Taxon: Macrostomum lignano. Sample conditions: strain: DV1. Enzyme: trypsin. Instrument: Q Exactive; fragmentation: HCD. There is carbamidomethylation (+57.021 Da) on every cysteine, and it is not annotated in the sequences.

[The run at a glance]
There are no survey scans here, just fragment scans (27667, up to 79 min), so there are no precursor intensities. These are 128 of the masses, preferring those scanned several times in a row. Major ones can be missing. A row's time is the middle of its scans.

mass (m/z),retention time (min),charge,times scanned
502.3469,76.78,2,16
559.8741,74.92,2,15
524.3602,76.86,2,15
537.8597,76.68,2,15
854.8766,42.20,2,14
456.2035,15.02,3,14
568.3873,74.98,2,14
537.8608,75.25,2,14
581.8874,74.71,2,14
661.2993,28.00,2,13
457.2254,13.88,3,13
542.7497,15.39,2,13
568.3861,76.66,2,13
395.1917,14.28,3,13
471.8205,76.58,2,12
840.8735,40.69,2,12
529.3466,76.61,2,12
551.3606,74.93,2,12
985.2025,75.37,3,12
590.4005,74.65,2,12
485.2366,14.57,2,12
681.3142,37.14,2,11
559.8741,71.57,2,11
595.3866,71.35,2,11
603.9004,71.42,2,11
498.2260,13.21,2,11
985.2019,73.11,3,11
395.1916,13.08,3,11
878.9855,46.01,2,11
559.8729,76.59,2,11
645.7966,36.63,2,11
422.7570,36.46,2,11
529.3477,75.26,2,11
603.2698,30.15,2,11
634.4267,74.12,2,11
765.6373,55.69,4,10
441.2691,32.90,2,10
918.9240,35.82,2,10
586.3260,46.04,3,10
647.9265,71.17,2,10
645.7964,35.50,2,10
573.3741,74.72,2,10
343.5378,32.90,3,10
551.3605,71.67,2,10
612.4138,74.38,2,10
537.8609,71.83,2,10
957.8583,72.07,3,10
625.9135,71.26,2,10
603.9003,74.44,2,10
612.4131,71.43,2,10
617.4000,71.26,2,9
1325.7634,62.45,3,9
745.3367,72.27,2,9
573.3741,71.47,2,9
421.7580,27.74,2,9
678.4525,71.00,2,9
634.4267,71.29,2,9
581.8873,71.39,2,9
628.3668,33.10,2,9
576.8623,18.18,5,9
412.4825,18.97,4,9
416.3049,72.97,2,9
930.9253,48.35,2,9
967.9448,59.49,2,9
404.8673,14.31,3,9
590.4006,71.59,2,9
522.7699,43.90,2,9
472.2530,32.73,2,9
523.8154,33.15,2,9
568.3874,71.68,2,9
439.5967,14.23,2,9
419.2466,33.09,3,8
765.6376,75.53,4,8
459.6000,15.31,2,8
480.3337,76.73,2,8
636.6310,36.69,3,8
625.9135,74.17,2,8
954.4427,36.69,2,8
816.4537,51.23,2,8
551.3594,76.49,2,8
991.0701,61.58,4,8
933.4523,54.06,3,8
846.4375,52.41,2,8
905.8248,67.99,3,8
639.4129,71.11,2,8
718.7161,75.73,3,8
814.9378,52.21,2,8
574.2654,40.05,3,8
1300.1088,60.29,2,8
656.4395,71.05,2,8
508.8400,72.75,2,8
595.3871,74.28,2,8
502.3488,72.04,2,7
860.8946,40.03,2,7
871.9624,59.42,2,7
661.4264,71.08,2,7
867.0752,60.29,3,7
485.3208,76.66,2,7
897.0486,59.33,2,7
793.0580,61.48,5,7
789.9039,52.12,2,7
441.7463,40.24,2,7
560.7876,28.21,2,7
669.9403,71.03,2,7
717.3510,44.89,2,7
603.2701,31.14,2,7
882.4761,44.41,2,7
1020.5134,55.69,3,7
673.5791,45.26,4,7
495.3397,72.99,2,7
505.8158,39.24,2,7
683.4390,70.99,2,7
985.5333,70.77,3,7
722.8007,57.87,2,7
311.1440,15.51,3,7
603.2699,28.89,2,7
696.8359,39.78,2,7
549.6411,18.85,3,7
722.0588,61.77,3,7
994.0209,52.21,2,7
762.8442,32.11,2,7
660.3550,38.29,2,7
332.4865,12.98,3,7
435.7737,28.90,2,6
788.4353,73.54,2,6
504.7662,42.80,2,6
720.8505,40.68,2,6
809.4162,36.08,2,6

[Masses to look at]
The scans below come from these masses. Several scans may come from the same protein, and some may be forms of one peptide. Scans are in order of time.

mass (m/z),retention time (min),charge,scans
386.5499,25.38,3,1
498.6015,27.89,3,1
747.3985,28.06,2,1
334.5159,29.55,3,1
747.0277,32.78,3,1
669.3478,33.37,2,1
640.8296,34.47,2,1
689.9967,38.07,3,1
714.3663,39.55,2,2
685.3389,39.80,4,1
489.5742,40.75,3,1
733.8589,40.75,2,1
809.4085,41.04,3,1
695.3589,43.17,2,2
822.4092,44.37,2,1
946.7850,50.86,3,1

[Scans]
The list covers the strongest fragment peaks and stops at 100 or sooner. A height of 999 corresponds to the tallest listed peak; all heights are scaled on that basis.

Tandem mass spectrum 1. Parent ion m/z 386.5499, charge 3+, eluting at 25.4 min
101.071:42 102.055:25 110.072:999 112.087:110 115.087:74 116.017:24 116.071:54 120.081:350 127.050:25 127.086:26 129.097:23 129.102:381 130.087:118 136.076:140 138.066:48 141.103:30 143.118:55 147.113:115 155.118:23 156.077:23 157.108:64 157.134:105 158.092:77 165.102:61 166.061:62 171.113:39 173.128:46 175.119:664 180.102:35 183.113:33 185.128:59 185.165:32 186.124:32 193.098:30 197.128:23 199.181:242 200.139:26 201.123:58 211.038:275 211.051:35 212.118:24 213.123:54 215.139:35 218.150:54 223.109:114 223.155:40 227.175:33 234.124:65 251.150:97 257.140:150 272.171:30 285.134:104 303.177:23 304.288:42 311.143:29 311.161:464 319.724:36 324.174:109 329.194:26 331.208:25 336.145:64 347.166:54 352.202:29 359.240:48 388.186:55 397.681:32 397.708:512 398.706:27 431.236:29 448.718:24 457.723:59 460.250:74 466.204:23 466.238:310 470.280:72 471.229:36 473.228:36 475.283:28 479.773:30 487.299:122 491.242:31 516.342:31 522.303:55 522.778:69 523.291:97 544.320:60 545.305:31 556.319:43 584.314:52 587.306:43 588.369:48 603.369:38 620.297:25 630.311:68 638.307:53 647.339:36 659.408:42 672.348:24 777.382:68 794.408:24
Call: LLHFCGVRR (confidence 98%)
Fragment annotation: 110.072 is H immonium, 112.087 is R-NH3 immonium, 120.081 is F immonium, 157.108 is y1-H2O, 158.092 is y1-NH3, 175.119 is y1, 199.181 is a2, 223.155 is int. LH-CO, 227.175 is b2, 251.150 is int. LH, 257.140 is int. HF-CO, 285.134 is int. HF, 311.161 is y7³⁺, 324.174 is y5²⁺, 397.708 is y6²⁺, 457.723 is y7-NH3²⁺, 466.238 is y7²⁺, 470.280 is y4-NH3, 473.228 is int. CGVR, 522.778 is y8²⁺, 630.311 is y5-NH3, 647.339 is y5, 777.382 is y6-NH3, 794.408 is y6

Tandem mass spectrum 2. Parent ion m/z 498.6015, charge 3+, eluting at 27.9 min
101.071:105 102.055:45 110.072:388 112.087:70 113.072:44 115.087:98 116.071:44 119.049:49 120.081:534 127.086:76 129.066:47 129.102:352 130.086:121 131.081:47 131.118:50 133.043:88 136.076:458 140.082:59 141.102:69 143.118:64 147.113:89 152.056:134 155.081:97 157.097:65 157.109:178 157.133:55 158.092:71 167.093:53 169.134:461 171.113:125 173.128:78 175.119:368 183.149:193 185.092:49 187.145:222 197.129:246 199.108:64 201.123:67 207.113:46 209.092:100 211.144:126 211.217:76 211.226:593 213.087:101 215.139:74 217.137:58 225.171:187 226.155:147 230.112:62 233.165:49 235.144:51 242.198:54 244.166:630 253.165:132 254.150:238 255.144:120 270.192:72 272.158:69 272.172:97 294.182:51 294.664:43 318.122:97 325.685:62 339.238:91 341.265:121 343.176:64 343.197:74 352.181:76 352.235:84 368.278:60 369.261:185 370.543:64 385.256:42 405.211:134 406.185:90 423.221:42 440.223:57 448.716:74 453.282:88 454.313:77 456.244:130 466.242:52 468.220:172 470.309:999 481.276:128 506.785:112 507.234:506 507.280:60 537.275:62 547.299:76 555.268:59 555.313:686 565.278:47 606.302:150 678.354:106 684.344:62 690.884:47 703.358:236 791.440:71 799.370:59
Call: TTQHPLIPVTACR (confidence 99%)
Fragment annotation: 101.071 is Q immonium, 110.072 is H immonium, 112.087 is R-NH3 immonium, 133.043 is C(cam) immonium, 157.109 is y1-H2O, 158.092 is y1-NH3, 175.119 is y1, 185.092 is b2-H2O, 318.122 is y2-NH3, 343.176 is y6-H2O²⁺, 352.181 is y6²⁺, 406.185 is y3, 440.223 is a4, 468.220 is b4, 507.234 is y4, 537.275 is a5, 565.278 is b5, 606.302 is y5, 678.354 is b6, 703.358 is y6, 791.440 is b7

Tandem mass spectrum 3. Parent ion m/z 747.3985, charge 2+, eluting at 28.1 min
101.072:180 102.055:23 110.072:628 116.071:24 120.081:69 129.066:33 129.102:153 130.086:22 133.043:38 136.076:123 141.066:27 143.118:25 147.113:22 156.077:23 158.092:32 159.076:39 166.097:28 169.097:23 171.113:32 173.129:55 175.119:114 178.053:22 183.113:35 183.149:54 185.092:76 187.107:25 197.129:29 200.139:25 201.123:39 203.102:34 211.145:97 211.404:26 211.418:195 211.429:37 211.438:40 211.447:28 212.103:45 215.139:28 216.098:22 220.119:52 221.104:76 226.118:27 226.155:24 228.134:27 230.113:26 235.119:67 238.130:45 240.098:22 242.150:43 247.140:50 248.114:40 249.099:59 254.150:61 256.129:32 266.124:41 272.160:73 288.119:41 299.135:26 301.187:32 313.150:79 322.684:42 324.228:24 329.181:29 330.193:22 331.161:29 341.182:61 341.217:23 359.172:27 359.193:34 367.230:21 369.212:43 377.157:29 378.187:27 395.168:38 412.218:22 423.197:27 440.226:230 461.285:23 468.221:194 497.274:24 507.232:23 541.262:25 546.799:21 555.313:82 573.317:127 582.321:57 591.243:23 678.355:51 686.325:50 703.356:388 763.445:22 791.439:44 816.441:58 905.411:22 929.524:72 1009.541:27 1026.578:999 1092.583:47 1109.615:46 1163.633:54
Same neutral mass as scan 2, in a different charge state and at about the same time. Recurring here: that scan's b4, b6, b7, y1, y4 and y6.
Call: TTQHPLIPVTACR (confidence 99%)
Fragment annotation: 101.072 is Q immonium, 110.072 is H immonium, 133.043 is C(cam) immonium, 158.092 is y1-NH3, 173.129 is int. VT-CO, 175.119 is y1, 183.113 is int. VT-H2O, 183.149 is int. PL-CO, 185.092 is b2-H2O, 197.129 is int. PV, 201.123 is int. VT, 203.102 is b2, 211.145 is int. PL, 212.103 is int. TQ-H2O, 230.113 is int. TQ, 235.119 is int. HP, 238.130 is int. QH-CO, 254.150 is int. VTA-H2O, 266.124 is int. QH, 272.160 is int. VTA, 313.150 is b3-H2O, 324.228 is int. PLI, 331.161 is b3, 369.212 is int. PVTA, 440.226 is a4, 461.285 is int. HPLI, 468.221 is b4, 507.232 is y4, 573.317 is y10-H2O²⁺, 582.321 is y10²⁺, 678.355 is b6, 686.325 is y6-NH3, 703.356 is y6, 763.445 is a7, 791.439 is b7, 816.441 is y7, 929.524 is y8, 1009.541 is y9-NH3, 1026.578 is y9, 1163.633 is y10

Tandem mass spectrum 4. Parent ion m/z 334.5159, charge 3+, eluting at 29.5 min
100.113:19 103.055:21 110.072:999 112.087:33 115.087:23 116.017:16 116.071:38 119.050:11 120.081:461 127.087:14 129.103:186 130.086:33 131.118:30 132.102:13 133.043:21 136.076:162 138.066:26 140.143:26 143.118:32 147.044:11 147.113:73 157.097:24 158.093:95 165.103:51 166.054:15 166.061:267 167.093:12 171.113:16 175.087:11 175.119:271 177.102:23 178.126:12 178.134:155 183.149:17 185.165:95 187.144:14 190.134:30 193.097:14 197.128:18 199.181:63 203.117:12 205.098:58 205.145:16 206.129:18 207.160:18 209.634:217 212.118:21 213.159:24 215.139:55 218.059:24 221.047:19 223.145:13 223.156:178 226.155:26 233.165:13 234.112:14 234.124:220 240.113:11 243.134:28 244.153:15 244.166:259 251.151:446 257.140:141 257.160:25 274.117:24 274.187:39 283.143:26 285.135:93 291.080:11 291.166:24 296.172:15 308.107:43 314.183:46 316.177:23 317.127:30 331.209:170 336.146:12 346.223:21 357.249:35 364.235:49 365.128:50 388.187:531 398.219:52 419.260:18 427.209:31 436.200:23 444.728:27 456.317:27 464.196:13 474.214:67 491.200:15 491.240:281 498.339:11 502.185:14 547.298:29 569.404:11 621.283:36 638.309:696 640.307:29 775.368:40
Relative to scan 1, the neutral mass is about 156.10 Da lighter. Shared peaks include scan 1's y1. Moved by the same mass, divided by the ion's charge: that scan's y5 to 491.240 (y4 here), y6 to 638.309 (y5 here), y7²⁺ to 388.187 (y6²⁺ here), y8²⁺ to 444.728 (y7²⁺ here).
Call: LLHFCGVR (confidence 99%)
Fragment annotation: 110.072 is H immonium, 112.087 is R-NH3 immonium, 120.081 is F immonium, 129.103 is int. GV-CO, 133.043 is C(cam) immonium, 157.097 is int. GV, 158.093 is y1-NH3, 175.119 is y1, 199.181 is a2, 218.059 is int. CG, 223.156 is int. LH-CO, 251.151 is int. LH, 257.140 is int. HF-CO, 257.160 is y2-NH3, 274.187 is y2, 285.135 is int. HF, 308.107 is int. FC, 314.183 is y3-NH3, 317.127 is int. CGV, 331.209 is y3, 346.223 is b3-H2O, 364.235 is b3, 365.128 is int. FCG, 388.187 is y6²⁺, 398.219 is int. LHF, 444.728 is y7²⁺, 464.196 is int. FCGV, 474.214 is y4-NH3, 491.240 is y4, 502.185 is int. HFCG, 621.283 is y5-NH3, 638.309 is y5, 775.368 is y6

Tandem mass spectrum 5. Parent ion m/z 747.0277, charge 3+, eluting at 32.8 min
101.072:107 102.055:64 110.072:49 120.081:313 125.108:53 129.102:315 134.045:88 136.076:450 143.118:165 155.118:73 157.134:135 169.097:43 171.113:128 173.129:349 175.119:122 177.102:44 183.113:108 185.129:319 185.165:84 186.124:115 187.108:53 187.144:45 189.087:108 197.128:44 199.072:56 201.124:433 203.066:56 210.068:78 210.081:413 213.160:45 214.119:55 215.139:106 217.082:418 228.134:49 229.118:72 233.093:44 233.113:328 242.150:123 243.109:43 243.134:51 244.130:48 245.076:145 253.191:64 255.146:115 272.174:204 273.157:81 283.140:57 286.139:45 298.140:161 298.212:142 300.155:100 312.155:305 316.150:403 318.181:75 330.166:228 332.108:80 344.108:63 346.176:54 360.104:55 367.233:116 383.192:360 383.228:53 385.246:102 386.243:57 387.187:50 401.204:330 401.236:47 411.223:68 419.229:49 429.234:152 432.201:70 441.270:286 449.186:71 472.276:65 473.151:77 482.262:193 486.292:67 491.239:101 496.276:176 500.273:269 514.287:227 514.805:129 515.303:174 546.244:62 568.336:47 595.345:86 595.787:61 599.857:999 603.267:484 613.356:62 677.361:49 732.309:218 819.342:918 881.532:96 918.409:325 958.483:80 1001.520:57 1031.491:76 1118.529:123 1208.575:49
Call: LSDESGKLQYSLVSEGNCPR (confidence 99%)
Fragment annotation: 101.072 is Q immonium, 102.055 is E immonium, 136.076 is Y immonium, 173.129 is a2, 175.119 is y1, 183.113 is b2-H2O, 201.124 is b2, 255.146 is y2-NH3, 272.174 is y2, 273.157 is int. SGK, 298.140 is b3-H2O, 316.150 is b3, 332.108 is int. SDE, 429.234 is int. LVSE, 432.201 is y3, 546.244 is y4, 595.787 is b11-H2O²⁺, 603.267 is y5, 732.309 is y6, 819.342 is y7, 918.409 is y8, 958.483 is b9, 1031.491 is y9, 1118.529 is y10, 1208.575 is b11

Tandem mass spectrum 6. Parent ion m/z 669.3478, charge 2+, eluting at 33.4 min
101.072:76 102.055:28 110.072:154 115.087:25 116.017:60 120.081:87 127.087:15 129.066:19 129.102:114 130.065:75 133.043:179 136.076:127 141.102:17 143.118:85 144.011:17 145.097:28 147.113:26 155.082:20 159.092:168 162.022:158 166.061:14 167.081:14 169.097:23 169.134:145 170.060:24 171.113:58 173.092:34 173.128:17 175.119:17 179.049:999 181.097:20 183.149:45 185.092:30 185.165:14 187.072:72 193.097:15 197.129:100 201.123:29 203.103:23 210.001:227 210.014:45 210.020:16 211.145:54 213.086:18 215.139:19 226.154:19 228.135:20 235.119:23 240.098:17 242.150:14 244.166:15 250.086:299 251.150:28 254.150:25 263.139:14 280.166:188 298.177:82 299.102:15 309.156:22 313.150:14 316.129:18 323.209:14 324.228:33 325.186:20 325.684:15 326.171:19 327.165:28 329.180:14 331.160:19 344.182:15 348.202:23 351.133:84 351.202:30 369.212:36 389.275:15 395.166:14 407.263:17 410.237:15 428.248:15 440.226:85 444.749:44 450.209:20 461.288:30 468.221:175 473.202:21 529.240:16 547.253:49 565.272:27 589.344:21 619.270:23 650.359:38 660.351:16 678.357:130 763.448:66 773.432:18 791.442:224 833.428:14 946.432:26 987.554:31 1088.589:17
Compared with scan 3, the neutral mass is about 156.10 Da lighter. The peaks in common include scan 3's b2, b3, b4, b6 and b7. Shifted by that mass: scan 3's y4 to 351.133 (y3 here), y6 to 547.253 (y5 here), y8 to 773.432 (y7 here).
Call: TTQHPLIPVTAC (confidence 99%)
Fragment annotation: 101.072 is Q immonium, 110.072 is H immonium, 133.043 is C(cam) immonium, 145.097 is int. TA-CO, 155.082 is int. TA-H2O, 169.134 is int. PV-CO, 173.092 is int. TA, 173.128 is int. VT-CO, 179.049 is y1, 183.149 is int. PL-CO, 185.092 is b2-H2O, 197.129 is int. PV, 201.123 is int. VT, 203.103 is b2, 211.145 is int. PL, 235.119 is int. HP, 250.086 is y2, 280.166 is int. PVT-H2O, 298.177 is int. PVT, 313.150 is b3-H2O, 324.228 is int. PLI, 331.160 is b3, 348.202 is int. HPL, 351.133 is y3, 369.212 is int. PVTA, 440.226 is a4, 444.749 is b8²⁺, 450.209 is y4, 461.288 is int. HPLI, 468.221 is b4, 529.240 is y5-H2O, 547.253 is y5, 565.272 is b5, 650.359 is a6, 678.357 is b6, 763.448 is a7, 773.432 is y7, 791.442 is b7, 987.554 is b9

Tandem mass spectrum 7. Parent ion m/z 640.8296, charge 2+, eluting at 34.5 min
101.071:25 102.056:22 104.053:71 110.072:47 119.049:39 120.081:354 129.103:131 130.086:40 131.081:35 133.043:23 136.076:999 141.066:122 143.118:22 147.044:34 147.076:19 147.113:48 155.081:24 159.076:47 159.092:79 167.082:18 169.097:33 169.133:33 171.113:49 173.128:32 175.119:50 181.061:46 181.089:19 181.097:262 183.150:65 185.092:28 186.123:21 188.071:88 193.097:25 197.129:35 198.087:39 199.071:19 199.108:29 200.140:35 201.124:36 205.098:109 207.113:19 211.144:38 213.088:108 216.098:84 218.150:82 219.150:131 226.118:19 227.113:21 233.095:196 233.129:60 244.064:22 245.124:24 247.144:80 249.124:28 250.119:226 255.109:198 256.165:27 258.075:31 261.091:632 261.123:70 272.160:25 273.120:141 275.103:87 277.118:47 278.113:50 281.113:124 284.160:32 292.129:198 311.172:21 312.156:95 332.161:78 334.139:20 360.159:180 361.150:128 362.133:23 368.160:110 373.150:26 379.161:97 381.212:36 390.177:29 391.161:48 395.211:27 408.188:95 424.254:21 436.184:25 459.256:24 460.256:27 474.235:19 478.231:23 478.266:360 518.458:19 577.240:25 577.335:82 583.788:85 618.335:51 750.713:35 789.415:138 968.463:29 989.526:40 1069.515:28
Call: YQSLPDVPYAK (confidence 99%)
Fragment annotation: 101.071 is Q immonium, 129.103 is y1-H2O, 130.086 is y1-NH3, 136.076 is Y immonium, 147.113 is y1, 200.140 is y2-H2O, 201.124 is y2-NH3, 218.150 is y2, 275.103 is b2-NH3, 292.129 is b2, 312.156 is int. PDV, 332.161 is int. PYA, 361.150 is b3-H2O, 362.133 is b3-NH3, 379.161 is b3, 381.212 is y3, 395.211 is y7²⁺, 460.256 is y4-H2O, 474.235 is b4-H2O, 478.266 is y4, 577.335 is y5, 789.415 is y7, 989.526 is y9

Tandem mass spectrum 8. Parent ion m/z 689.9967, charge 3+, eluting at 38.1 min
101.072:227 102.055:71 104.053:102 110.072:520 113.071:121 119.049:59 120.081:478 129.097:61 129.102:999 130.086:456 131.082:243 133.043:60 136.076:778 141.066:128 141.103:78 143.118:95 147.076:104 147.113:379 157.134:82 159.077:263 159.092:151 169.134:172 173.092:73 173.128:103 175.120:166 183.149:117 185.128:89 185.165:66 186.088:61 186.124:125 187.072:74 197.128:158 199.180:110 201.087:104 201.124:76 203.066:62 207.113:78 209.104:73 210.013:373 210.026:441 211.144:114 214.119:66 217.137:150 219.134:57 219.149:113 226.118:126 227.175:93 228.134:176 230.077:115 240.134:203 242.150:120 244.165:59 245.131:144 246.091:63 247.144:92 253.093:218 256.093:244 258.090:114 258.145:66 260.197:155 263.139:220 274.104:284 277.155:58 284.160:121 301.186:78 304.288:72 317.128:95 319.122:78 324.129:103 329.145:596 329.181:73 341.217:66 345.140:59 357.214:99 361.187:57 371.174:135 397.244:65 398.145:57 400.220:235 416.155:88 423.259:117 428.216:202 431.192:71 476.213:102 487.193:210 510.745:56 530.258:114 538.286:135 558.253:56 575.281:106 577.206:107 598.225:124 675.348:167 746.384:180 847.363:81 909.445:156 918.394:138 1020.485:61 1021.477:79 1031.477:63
Call: ASDAEKMNALQYAHDYLK (confidence 99%)
Fragment annotation: 101.072 is Q immonium, 102.055 is E immonium, 104.053 is M immonium, 110.072 is H immonium, 129.102 is y1-H2O, 130.086 is y1-NH3, 131.082 is a2, 136.076 is Y immonium, 141.066 is b2-H2O, 147.113 is y1, 159.077 is b2, 256.093 is b3-H2O, 260.197 is y2, 274.104 is b3, 317.128 is int. MNA, 324.129 is int. AHD, 329.181 is int. AEK, 345.140 is b4, 416.155 is int. HDY, 423.259 is y3, 487.193 is int. YAHD, 510.745 is y8-NH3²⁺, 538.286 is y4, 675.348 is y5, 746.384 is y6, 847.363 is b8, 909.445 is y7, 918.394 is b9, 1020.485 is y8-NH3, 1031.477 is b10

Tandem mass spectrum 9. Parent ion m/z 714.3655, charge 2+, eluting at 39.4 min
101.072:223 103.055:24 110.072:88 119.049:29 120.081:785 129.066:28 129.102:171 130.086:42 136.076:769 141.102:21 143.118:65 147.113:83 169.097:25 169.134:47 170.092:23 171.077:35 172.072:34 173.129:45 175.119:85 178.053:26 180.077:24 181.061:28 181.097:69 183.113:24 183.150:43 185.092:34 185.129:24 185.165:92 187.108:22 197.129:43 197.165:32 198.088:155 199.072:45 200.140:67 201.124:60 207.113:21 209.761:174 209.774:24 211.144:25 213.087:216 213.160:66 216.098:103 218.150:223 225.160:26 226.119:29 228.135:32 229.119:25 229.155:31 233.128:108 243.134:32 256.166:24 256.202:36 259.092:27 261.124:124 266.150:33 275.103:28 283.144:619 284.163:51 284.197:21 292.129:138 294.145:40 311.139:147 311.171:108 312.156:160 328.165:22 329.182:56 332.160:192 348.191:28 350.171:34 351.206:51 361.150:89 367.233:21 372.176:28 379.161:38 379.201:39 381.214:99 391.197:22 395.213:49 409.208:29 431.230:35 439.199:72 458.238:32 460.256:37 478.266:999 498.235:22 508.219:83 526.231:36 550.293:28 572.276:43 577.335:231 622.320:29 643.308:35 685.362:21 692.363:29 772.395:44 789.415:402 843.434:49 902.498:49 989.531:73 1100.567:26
Against scan 7, the neutral mass is about 147.07 Da heavier. The peaks in common include scan 7's y1, y2, y3, y4, y5, y7, y7²⁺ and y9. Shifted by that mass: that scan's b2 to 439.199 (b3 here), b3 to 526.231 (b4 here).
Call: FYQSLPDVPYAK (confidence 99%)
Fragment annotation: 101.072 is Q immonium, 120.081 is F immonium, 129.102 is y1-H2O, 130.086 is y1-NH3, 136.076 is Y immonium, 147.113 is y1, 169.134 is int. VP-CO, 183.150 is int. LP-CO, 185.092 is int. PD-CO, 197.129 is int. VP, 198.088 is int. QS-H2O, 200.140 is y2-H2O, 201.124 is y2-NH3, 211.144 is int. LP, 213.087 is int. PD, 216.098 is int. QS, 218.150 is y2, 233.128 is int. PY-CO, 261.124 is int. PY, 283.144 is a2, 292.129 is int. YQ, 311.139 is b2, 311.171 is int. QSL-H2O, 312.156 is int. PDV, 329.182 is int. QSL, 332.160 is int. PYA, 361.150 is int. YQS-H2O, 379.161 is int. YQS, 381.214 is y3, 395.213 is y7²⁺, 409.208 is int. PDVP, 431.230 is int. VPYA, 439.199 is b3, 460.256 is y4-H2O, 478.266 is y4, 498.235 is a4, 508.219 is b4-H2O, 526.231 is b4, 550.293 is y10-H2O²⁺, 572.276 is int. PDVPY, 577.335 is y5, 643.308 is int. PDVPYA, 692.363 is y6, 772.395 is y7-NH3, 789.415 is y7, 902.498 is y8, 989.531 is y9, 1100.567 is y10-NH3

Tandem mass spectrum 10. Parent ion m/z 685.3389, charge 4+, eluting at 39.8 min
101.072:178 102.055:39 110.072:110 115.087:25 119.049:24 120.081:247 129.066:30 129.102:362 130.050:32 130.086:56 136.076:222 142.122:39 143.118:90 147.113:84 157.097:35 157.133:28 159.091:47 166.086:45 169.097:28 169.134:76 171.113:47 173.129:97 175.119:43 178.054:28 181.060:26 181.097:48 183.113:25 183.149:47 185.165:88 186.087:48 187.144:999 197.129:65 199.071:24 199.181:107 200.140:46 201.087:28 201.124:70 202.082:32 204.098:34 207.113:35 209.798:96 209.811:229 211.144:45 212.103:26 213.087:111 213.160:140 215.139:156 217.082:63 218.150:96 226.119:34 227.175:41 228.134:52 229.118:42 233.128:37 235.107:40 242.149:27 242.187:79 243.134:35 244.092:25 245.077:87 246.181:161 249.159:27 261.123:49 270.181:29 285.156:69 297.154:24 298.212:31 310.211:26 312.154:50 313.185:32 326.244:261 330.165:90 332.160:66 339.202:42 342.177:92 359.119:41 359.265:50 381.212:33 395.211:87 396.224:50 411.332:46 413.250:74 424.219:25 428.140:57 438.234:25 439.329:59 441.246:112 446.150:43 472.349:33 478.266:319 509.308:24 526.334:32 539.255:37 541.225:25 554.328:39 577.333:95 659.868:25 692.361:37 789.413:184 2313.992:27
Compared with scan 9, the neutral mass is about 1310.61 Da heavier. Recurring here: that scan's y1, y2, y3, y4, y5, y6, y7 and y7²⁺.
Call: TLDENSIGSEHKFYQSLPDVPYAK (confidence 90%)
Fragment annotation: 101.072 is Q immonium, 102.055 is E immonium, 110.072 is H immonium, 120.081 is F immonium, 129.102 is y1-H2O, 130.086 is y1-NH3, 136.076 is Y immonium, 147.113 is y1, 187.144 is a2, 197.129 is b2-H2O, 200.140 is y2-H2O, 201.124 is y2-NH3, 215.139 is b2, 218.150 is y2, 312.154 is b3-H2O, 330.165 is b3, 332.160 is int. PYA, 359.119 is int. DEN, 381.212 is y3, 395.211 is y7²⁺, 446.150 is int. DENS, 478.266 is y4, 577.333 is y5, 692.361 is y6, 789.413 is y7

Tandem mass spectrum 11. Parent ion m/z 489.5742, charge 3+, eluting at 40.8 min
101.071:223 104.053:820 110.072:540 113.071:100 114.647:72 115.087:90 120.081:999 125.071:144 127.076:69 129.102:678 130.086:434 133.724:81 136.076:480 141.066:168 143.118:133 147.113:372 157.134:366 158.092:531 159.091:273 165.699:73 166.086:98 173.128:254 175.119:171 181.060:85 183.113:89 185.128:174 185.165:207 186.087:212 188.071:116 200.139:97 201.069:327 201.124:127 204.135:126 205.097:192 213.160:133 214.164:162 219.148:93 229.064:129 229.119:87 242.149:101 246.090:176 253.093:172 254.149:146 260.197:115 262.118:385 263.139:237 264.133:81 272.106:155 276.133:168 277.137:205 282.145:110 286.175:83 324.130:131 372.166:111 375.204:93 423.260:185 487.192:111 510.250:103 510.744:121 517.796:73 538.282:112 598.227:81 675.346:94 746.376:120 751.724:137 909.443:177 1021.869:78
Compared with scan 8, the neutral mass is about 601.27 Da lighter. The peaks in common include scan 8's y1, y2, y3, y4, y5, y6 and y7. Moved by the same mass: scan 8's b8 to 246.090 (b2 here).
Call: MNALQYAHDYLK (confidence 99%)
Fragment annotation: 101.071 is Q immonium, 104.053 is M immonium, 110.072 is H immonium, 129.102 is y1-H2O, 130.086 is y1-NH3, 136.076 is Y immonium, 147.113 is y1, 229.064 is b2-NH3, 246.090 is b2, 260.197 is y2, 324.130 is int. AHD, 372.166 is int. YAH, 423.260 is y3, 487.192 is int. YAHD, 510.250 is y8-H2O²⁺, 510.744 is y8-NH3²⁺, 538.282 is y4, 675.346 is y5, 746.376 is y6, 909.443 is y7

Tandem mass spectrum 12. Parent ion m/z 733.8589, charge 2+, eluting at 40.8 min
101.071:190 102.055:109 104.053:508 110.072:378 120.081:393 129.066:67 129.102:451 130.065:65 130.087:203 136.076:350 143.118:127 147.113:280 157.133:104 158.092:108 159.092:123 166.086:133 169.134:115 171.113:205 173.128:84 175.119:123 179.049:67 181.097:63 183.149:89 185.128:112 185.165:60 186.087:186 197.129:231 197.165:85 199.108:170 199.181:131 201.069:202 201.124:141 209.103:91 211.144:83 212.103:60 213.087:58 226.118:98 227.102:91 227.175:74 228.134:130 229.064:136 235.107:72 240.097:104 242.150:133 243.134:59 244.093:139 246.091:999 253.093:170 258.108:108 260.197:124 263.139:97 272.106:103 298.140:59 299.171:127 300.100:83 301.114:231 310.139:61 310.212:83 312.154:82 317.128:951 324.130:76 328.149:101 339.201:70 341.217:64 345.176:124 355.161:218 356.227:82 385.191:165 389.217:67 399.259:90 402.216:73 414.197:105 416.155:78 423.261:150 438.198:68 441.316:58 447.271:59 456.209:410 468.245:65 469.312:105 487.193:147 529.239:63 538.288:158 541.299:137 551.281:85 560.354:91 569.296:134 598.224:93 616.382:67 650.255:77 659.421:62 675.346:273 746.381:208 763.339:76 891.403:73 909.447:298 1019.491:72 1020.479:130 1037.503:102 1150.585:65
Same neutral mass as scan 11, at another charge and at about the same time. Shared peaks include scan 11's b2, y1, y2, y3, y4, y5, y6 and y7.
Call: MNALQYAHDYLK (confidence 99%)
Fragment annotation: 101.071 is Q immonium, 104.053 is M immonium, 110.072 is H immonium, 129.102 is y1-H2O, 130.087 is y1-NH3, 136.076 is Y immonium, 147.113 is y1, 229.064 is b2-NH3, 246.091 is b2, 260.197 is y2, 299.171 is int. NAL, 300.100 is b3-NH3, 317.128 is b3, 324.130 is int. AHD, 416.155 is int. HDY, 423.261 is y3, 456.209 is b8-H2O²⁺, 487.193 is int. YAHD, 529.239 is int. HDYL, 538.288 is y4, 675.346 is y5, 746.381 is y6, 909.447 is y7, 1019.491 is y8-H2O, 1020.479 is y8-NH3, 1037.503 is y8, 1150.585 is y9

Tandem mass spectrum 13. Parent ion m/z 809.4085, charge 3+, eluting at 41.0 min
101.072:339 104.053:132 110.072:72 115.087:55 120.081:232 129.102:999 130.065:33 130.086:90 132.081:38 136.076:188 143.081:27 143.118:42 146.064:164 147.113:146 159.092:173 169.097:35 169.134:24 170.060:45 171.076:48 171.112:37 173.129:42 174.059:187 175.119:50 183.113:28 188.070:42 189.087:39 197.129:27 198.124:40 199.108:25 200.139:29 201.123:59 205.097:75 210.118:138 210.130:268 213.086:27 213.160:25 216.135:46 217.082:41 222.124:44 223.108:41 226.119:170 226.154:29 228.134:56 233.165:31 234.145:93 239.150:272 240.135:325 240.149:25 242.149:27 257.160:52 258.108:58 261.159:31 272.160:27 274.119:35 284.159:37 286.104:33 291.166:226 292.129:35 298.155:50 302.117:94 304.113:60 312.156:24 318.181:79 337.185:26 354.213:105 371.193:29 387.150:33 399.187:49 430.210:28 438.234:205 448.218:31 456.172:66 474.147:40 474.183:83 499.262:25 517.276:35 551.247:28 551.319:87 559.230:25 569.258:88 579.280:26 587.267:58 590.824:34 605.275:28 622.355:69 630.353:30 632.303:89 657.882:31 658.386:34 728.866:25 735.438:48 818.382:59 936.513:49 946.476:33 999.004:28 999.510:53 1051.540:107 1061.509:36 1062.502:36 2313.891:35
Call: [+42.0106]-MQKPQKYDWKDSNLALFGSK (confidence 99%)
Fragment annotation: 101.072 is Q immonium, 104.053 is M immonium, 120.081 is F immonium, 129.102 is y1-H2O, 130.086 is y1-NH3, 136.076 is Y immonium, 146.064 is a1, 147.113 is y1, 159.092 is W immonium, 174.059 is b1, 216.135 is y2-H2O, 234.145 is y2, 274.119 is a2, 291.166 is y3, 292.129 is int. FGS, 302.117 is b2, 318.181 is int. LFG, 354.213 is int. QKP, 430.210 is b3, 438.234 is y4, 517.276 is int. PQKY, 551.319 is y5, 622.355 is y6, 632.303 is int. PQKYD, 735.438 is y7, 818.382 is int. PQKYDW, 936.513 is y9, 946.476 is b7, 999.004 is y17²⁺, 999.510 is y17²⁺ isotope, 1051.540 is y10, 1061.509 is b8

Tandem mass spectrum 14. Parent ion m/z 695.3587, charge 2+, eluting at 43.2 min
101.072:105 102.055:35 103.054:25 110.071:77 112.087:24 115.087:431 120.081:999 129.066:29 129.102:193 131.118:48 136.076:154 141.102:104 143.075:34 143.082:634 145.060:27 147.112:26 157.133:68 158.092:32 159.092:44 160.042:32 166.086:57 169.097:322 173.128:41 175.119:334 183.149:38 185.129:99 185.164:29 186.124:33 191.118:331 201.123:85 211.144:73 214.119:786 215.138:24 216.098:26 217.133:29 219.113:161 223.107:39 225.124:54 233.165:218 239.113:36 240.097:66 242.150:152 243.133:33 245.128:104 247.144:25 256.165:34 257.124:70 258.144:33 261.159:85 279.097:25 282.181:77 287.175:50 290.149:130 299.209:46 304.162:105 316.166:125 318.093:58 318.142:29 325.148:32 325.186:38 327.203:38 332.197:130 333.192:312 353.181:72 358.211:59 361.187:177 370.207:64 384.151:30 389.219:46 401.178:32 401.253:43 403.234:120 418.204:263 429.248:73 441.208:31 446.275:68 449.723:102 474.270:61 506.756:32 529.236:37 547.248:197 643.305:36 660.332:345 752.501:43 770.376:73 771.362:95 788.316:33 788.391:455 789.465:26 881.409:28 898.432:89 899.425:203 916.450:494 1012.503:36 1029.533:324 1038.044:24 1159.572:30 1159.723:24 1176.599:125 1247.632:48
Call: AAAFLQQLENER (confidence 99%)
Fragment annotation: 101.072 is Q immonium, 102.055 is E immonium, 112.087 is R-NH3 immonium, 115.087 is a2, 120.081 is F immonium, 143.082 is b2, 158.092 is y1-NH3, 175.119 is y1, 186.124 is a3, 191.118 is int. AF-CO, 214.119 is b3, 215.138 is int. LE-CO, 219.113 is int. AF, 225.124 is int. LE-H2O, 233.165 is int. FL-CO, 242.150 is int. LQ, 243.133 is int. LE, 257.124 is int. QQ, 261.159 is int. FL, 290.149 is int. AAF, 304.162 is y2, 332.197 is int. AFL, 333.192 is a4, 361.187 is b4, 370.207 is int. LQQ, 389.219 is int. FLQ, 401.178 is y3-NH3, 403.234 is int. AAFL, 418.204 is y3, 446.275 is a5, 449.723 is y7-H2O²⁺, 474.270 is b5, 506.756 is y8-NH3²⁺, 529.236 is y4-H2O, 547.248 is y4, 643.305 is y5-NH3, 660.332 is y5, 770.376 is y6-H2O, 771.362 is y6-NH3, 788.391 is y6, 898.432 is y7-H2O, 899.425 is y7-NH3, 916.450 is y7, 1012.503 is y8-NH3, 1029.533 is y8, 1159.572 is y9-NH3, 1176.599 is y9, 1247.632 is y10

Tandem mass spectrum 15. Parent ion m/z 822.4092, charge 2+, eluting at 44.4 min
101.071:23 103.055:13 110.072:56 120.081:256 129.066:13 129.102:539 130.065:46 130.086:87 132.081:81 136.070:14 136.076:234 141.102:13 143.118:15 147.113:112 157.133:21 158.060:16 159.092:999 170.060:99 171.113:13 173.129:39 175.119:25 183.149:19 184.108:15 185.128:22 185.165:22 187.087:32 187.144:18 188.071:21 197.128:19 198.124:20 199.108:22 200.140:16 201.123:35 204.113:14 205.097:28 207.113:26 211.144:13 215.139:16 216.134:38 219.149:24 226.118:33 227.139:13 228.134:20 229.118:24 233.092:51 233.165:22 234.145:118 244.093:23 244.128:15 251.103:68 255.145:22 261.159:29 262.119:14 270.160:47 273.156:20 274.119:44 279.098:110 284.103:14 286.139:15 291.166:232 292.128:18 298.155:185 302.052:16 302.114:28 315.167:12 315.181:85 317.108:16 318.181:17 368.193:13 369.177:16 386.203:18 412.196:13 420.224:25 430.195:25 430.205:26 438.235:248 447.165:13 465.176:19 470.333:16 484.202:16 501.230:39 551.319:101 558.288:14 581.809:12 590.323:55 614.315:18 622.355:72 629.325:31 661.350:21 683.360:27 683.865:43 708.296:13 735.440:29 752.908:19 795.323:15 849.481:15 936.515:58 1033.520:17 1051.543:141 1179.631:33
Relative to scan 13, this peptide measures about 782.40 Da lighter. Shared peaks include that scan's y2, y3, y4, y5, y6, y7, y9 and y10.
Call: YDWKDSNLALFGSK (confidence 99%)
Fragment annotation: 120.081 is F immonium, 129.102 is y1-H2O, 130.086 is y1-NH3, 136.076 is Y immonium, 147.113 is y1, 157.133 is int. LA-CO, 159.092 is W immonium, 185.128 is int. LA, 200.140 is int. NL-CO, 205.097 is int. FG, 216.134 is y2-H2O, 228.134 is int. NL, 233.165 is int. LF-CO, 234.145 is y2, 244.128 is int. KD, 251.103 is a2, 261.159 is int. LF, 273.156 is y3-H2O, 274.119 is int. DW-CO, 279.098 is b2, 291.166 is y3, 292.128 is int. FGS, 302.114 is int. DW, 315.167 is int. SNL, 315.181 is int. WK, 317.108 is int. DSN, 318.181 is int. LFG, 386.203 is int. SNLA, 420.224 is y4-H2O, 430.195 is int. DSNL, 430.205 is int. DWK, 438.235 is y4, 447.165 is b3-H2O, 465.176 is b3, 551.319 is y5, 581.809 is y11-NH3²⁺, 590.323 is y11²⁺, 622.355 is y6, 683.360 is y12²⁺, 683.865 is y12²⁺ isotope, 708.296 is b5, 735.440 is y7, 795.323 is b6, 849.481 is y8, 936.515 is y9, 1051.543 is y10, 1179.631 is y11

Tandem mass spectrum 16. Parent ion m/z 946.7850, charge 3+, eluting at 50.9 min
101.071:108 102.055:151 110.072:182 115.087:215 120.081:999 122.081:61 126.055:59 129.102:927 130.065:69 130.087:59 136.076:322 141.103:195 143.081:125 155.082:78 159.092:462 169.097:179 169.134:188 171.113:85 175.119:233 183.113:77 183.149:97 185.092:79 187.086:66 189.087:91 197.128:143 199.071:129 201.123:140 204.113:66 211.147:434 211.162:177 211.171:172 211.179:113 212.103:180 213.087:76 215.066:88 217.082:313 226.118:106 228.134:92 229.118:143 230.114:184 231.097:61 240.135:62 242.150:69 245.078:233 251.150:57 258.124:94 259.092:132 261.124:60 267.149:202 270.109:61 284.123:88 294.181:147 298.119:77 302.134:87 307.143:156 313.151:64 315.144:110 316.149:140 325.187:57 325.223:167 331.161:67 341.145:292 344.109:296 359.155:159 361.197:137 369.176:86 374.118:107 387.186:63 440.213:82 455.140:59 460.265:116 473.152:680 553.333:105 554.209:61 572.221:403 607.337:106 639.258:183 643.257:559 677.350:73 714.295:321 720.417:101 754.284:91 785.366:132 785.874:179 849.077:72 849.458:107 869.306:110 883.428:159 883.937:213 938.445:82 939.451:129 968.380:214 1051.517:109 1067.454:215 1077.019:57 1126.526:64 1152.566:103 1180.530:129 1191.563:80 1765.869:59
Call: AASEVETAWQPVKECTSDELFVWR (confidence 99%)
Fragment annotation: 101.071 is Q immonium, 102.055 is E immonium, 115.087 is a2, 120.081 is F immonium, 143.081 is b2, 159.092 is W immonium, 175.119 is y1, 212.103 is b3-H2O, 230.114 is b3, 284.123 is int. ETA-H2O, 302.134 is int. ETA, 316.149 is int. SEV, 325.187 is int. QPV, 325.223 is int. PVK, 331.161 is a4, 341.145 is b4-H2O, 359.155 is b4, 361.197 is y2, 387.186 is int. ASEV, 440.213 is b5-H2O, 460.265 is y3, 607.337 is y4, 720.417 is y5, 785.366 is y12²⁺, 785.874 is y12²⁺ isotope, 849.458 is y6, 883.428 is y14²⁺, 883.937 is y14²⁺ isotope, 938.445 is y15-H2O²⁺, 1051.517 is y8, 1126.526 is y18²⁺, 1152.566 is y9, 1765.869 is y14

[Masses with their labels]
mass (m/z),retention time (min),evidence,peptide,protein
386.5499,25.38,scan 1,LLHFCGVRR,Uncharacterized protein (A0A267DN73)
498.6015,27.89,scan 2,TTQHPLIPVTACR,Uncharacterized protein (A0A267DN73)
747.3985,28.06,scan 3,TTQHPLIPVTACR,Uncharacterized protein (A0A267DN73)
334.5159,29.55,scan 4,LLHFCGVR,Uncharacterized protein (A0A267DN73)
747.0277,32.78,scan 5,LSDESGKLQYSLVSEGNCPR,Uncharacterized protein (A0A267DN73)
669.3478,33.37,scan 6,TTQHPLIPVTAC,Uncharacterized protein (A0A267DN73)
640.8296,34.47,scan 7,YQSLPDVPYAK,Uncharacterized protein (A0A267DN73)
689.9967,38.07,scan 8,ASDAEKMNALQYAHDYLK,Uncharacterized protein (A0A267DN73)
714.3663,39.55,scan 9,FYQSLPDVPYAK,Uncharacterized protein (A0A267DN73)
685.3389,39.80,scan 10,TLDENSIGSEHKFYQSLPDVPYAK,Uncharacterized protein (A0A267DN73)
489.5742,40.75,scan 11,MNALQYAHDYLK,Uncharacterized protein (A0A267DN73)
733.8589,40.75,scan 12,MNALQYAHDYLK,Uncharacterized protein (A0A267DN73)
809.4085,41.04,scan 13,[+42.0106]-MQKPQKYDWKDSNLALFGSK,Uncharacterized protein (A0A267DN73)
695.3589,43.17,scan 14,AAAFLQQLENER,Uncharacterized protein (A0A267DN73)
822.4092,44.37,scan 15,YDWKDSNLALFGSK,Uncharacterized protein (A0A267DN73)
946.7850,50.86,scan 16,AASEVETAWQPVKECTSDELFVWR,Uncharacterized protein (A0A267DN73)

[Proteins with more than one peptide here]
- Scans 1, 2, 3, 4, 5, 6, 7, 8, 9, 10, 11, 12, 13, 14, 15 and 16: 14 peptides of Uncharacterized protein (BOX15_Mlig019412g3, A0A267DN73). These scans cover residues 1-20, 28-51, 167-175, 219-230, 238-261, 280-299 and 324-354 of its 367 residues.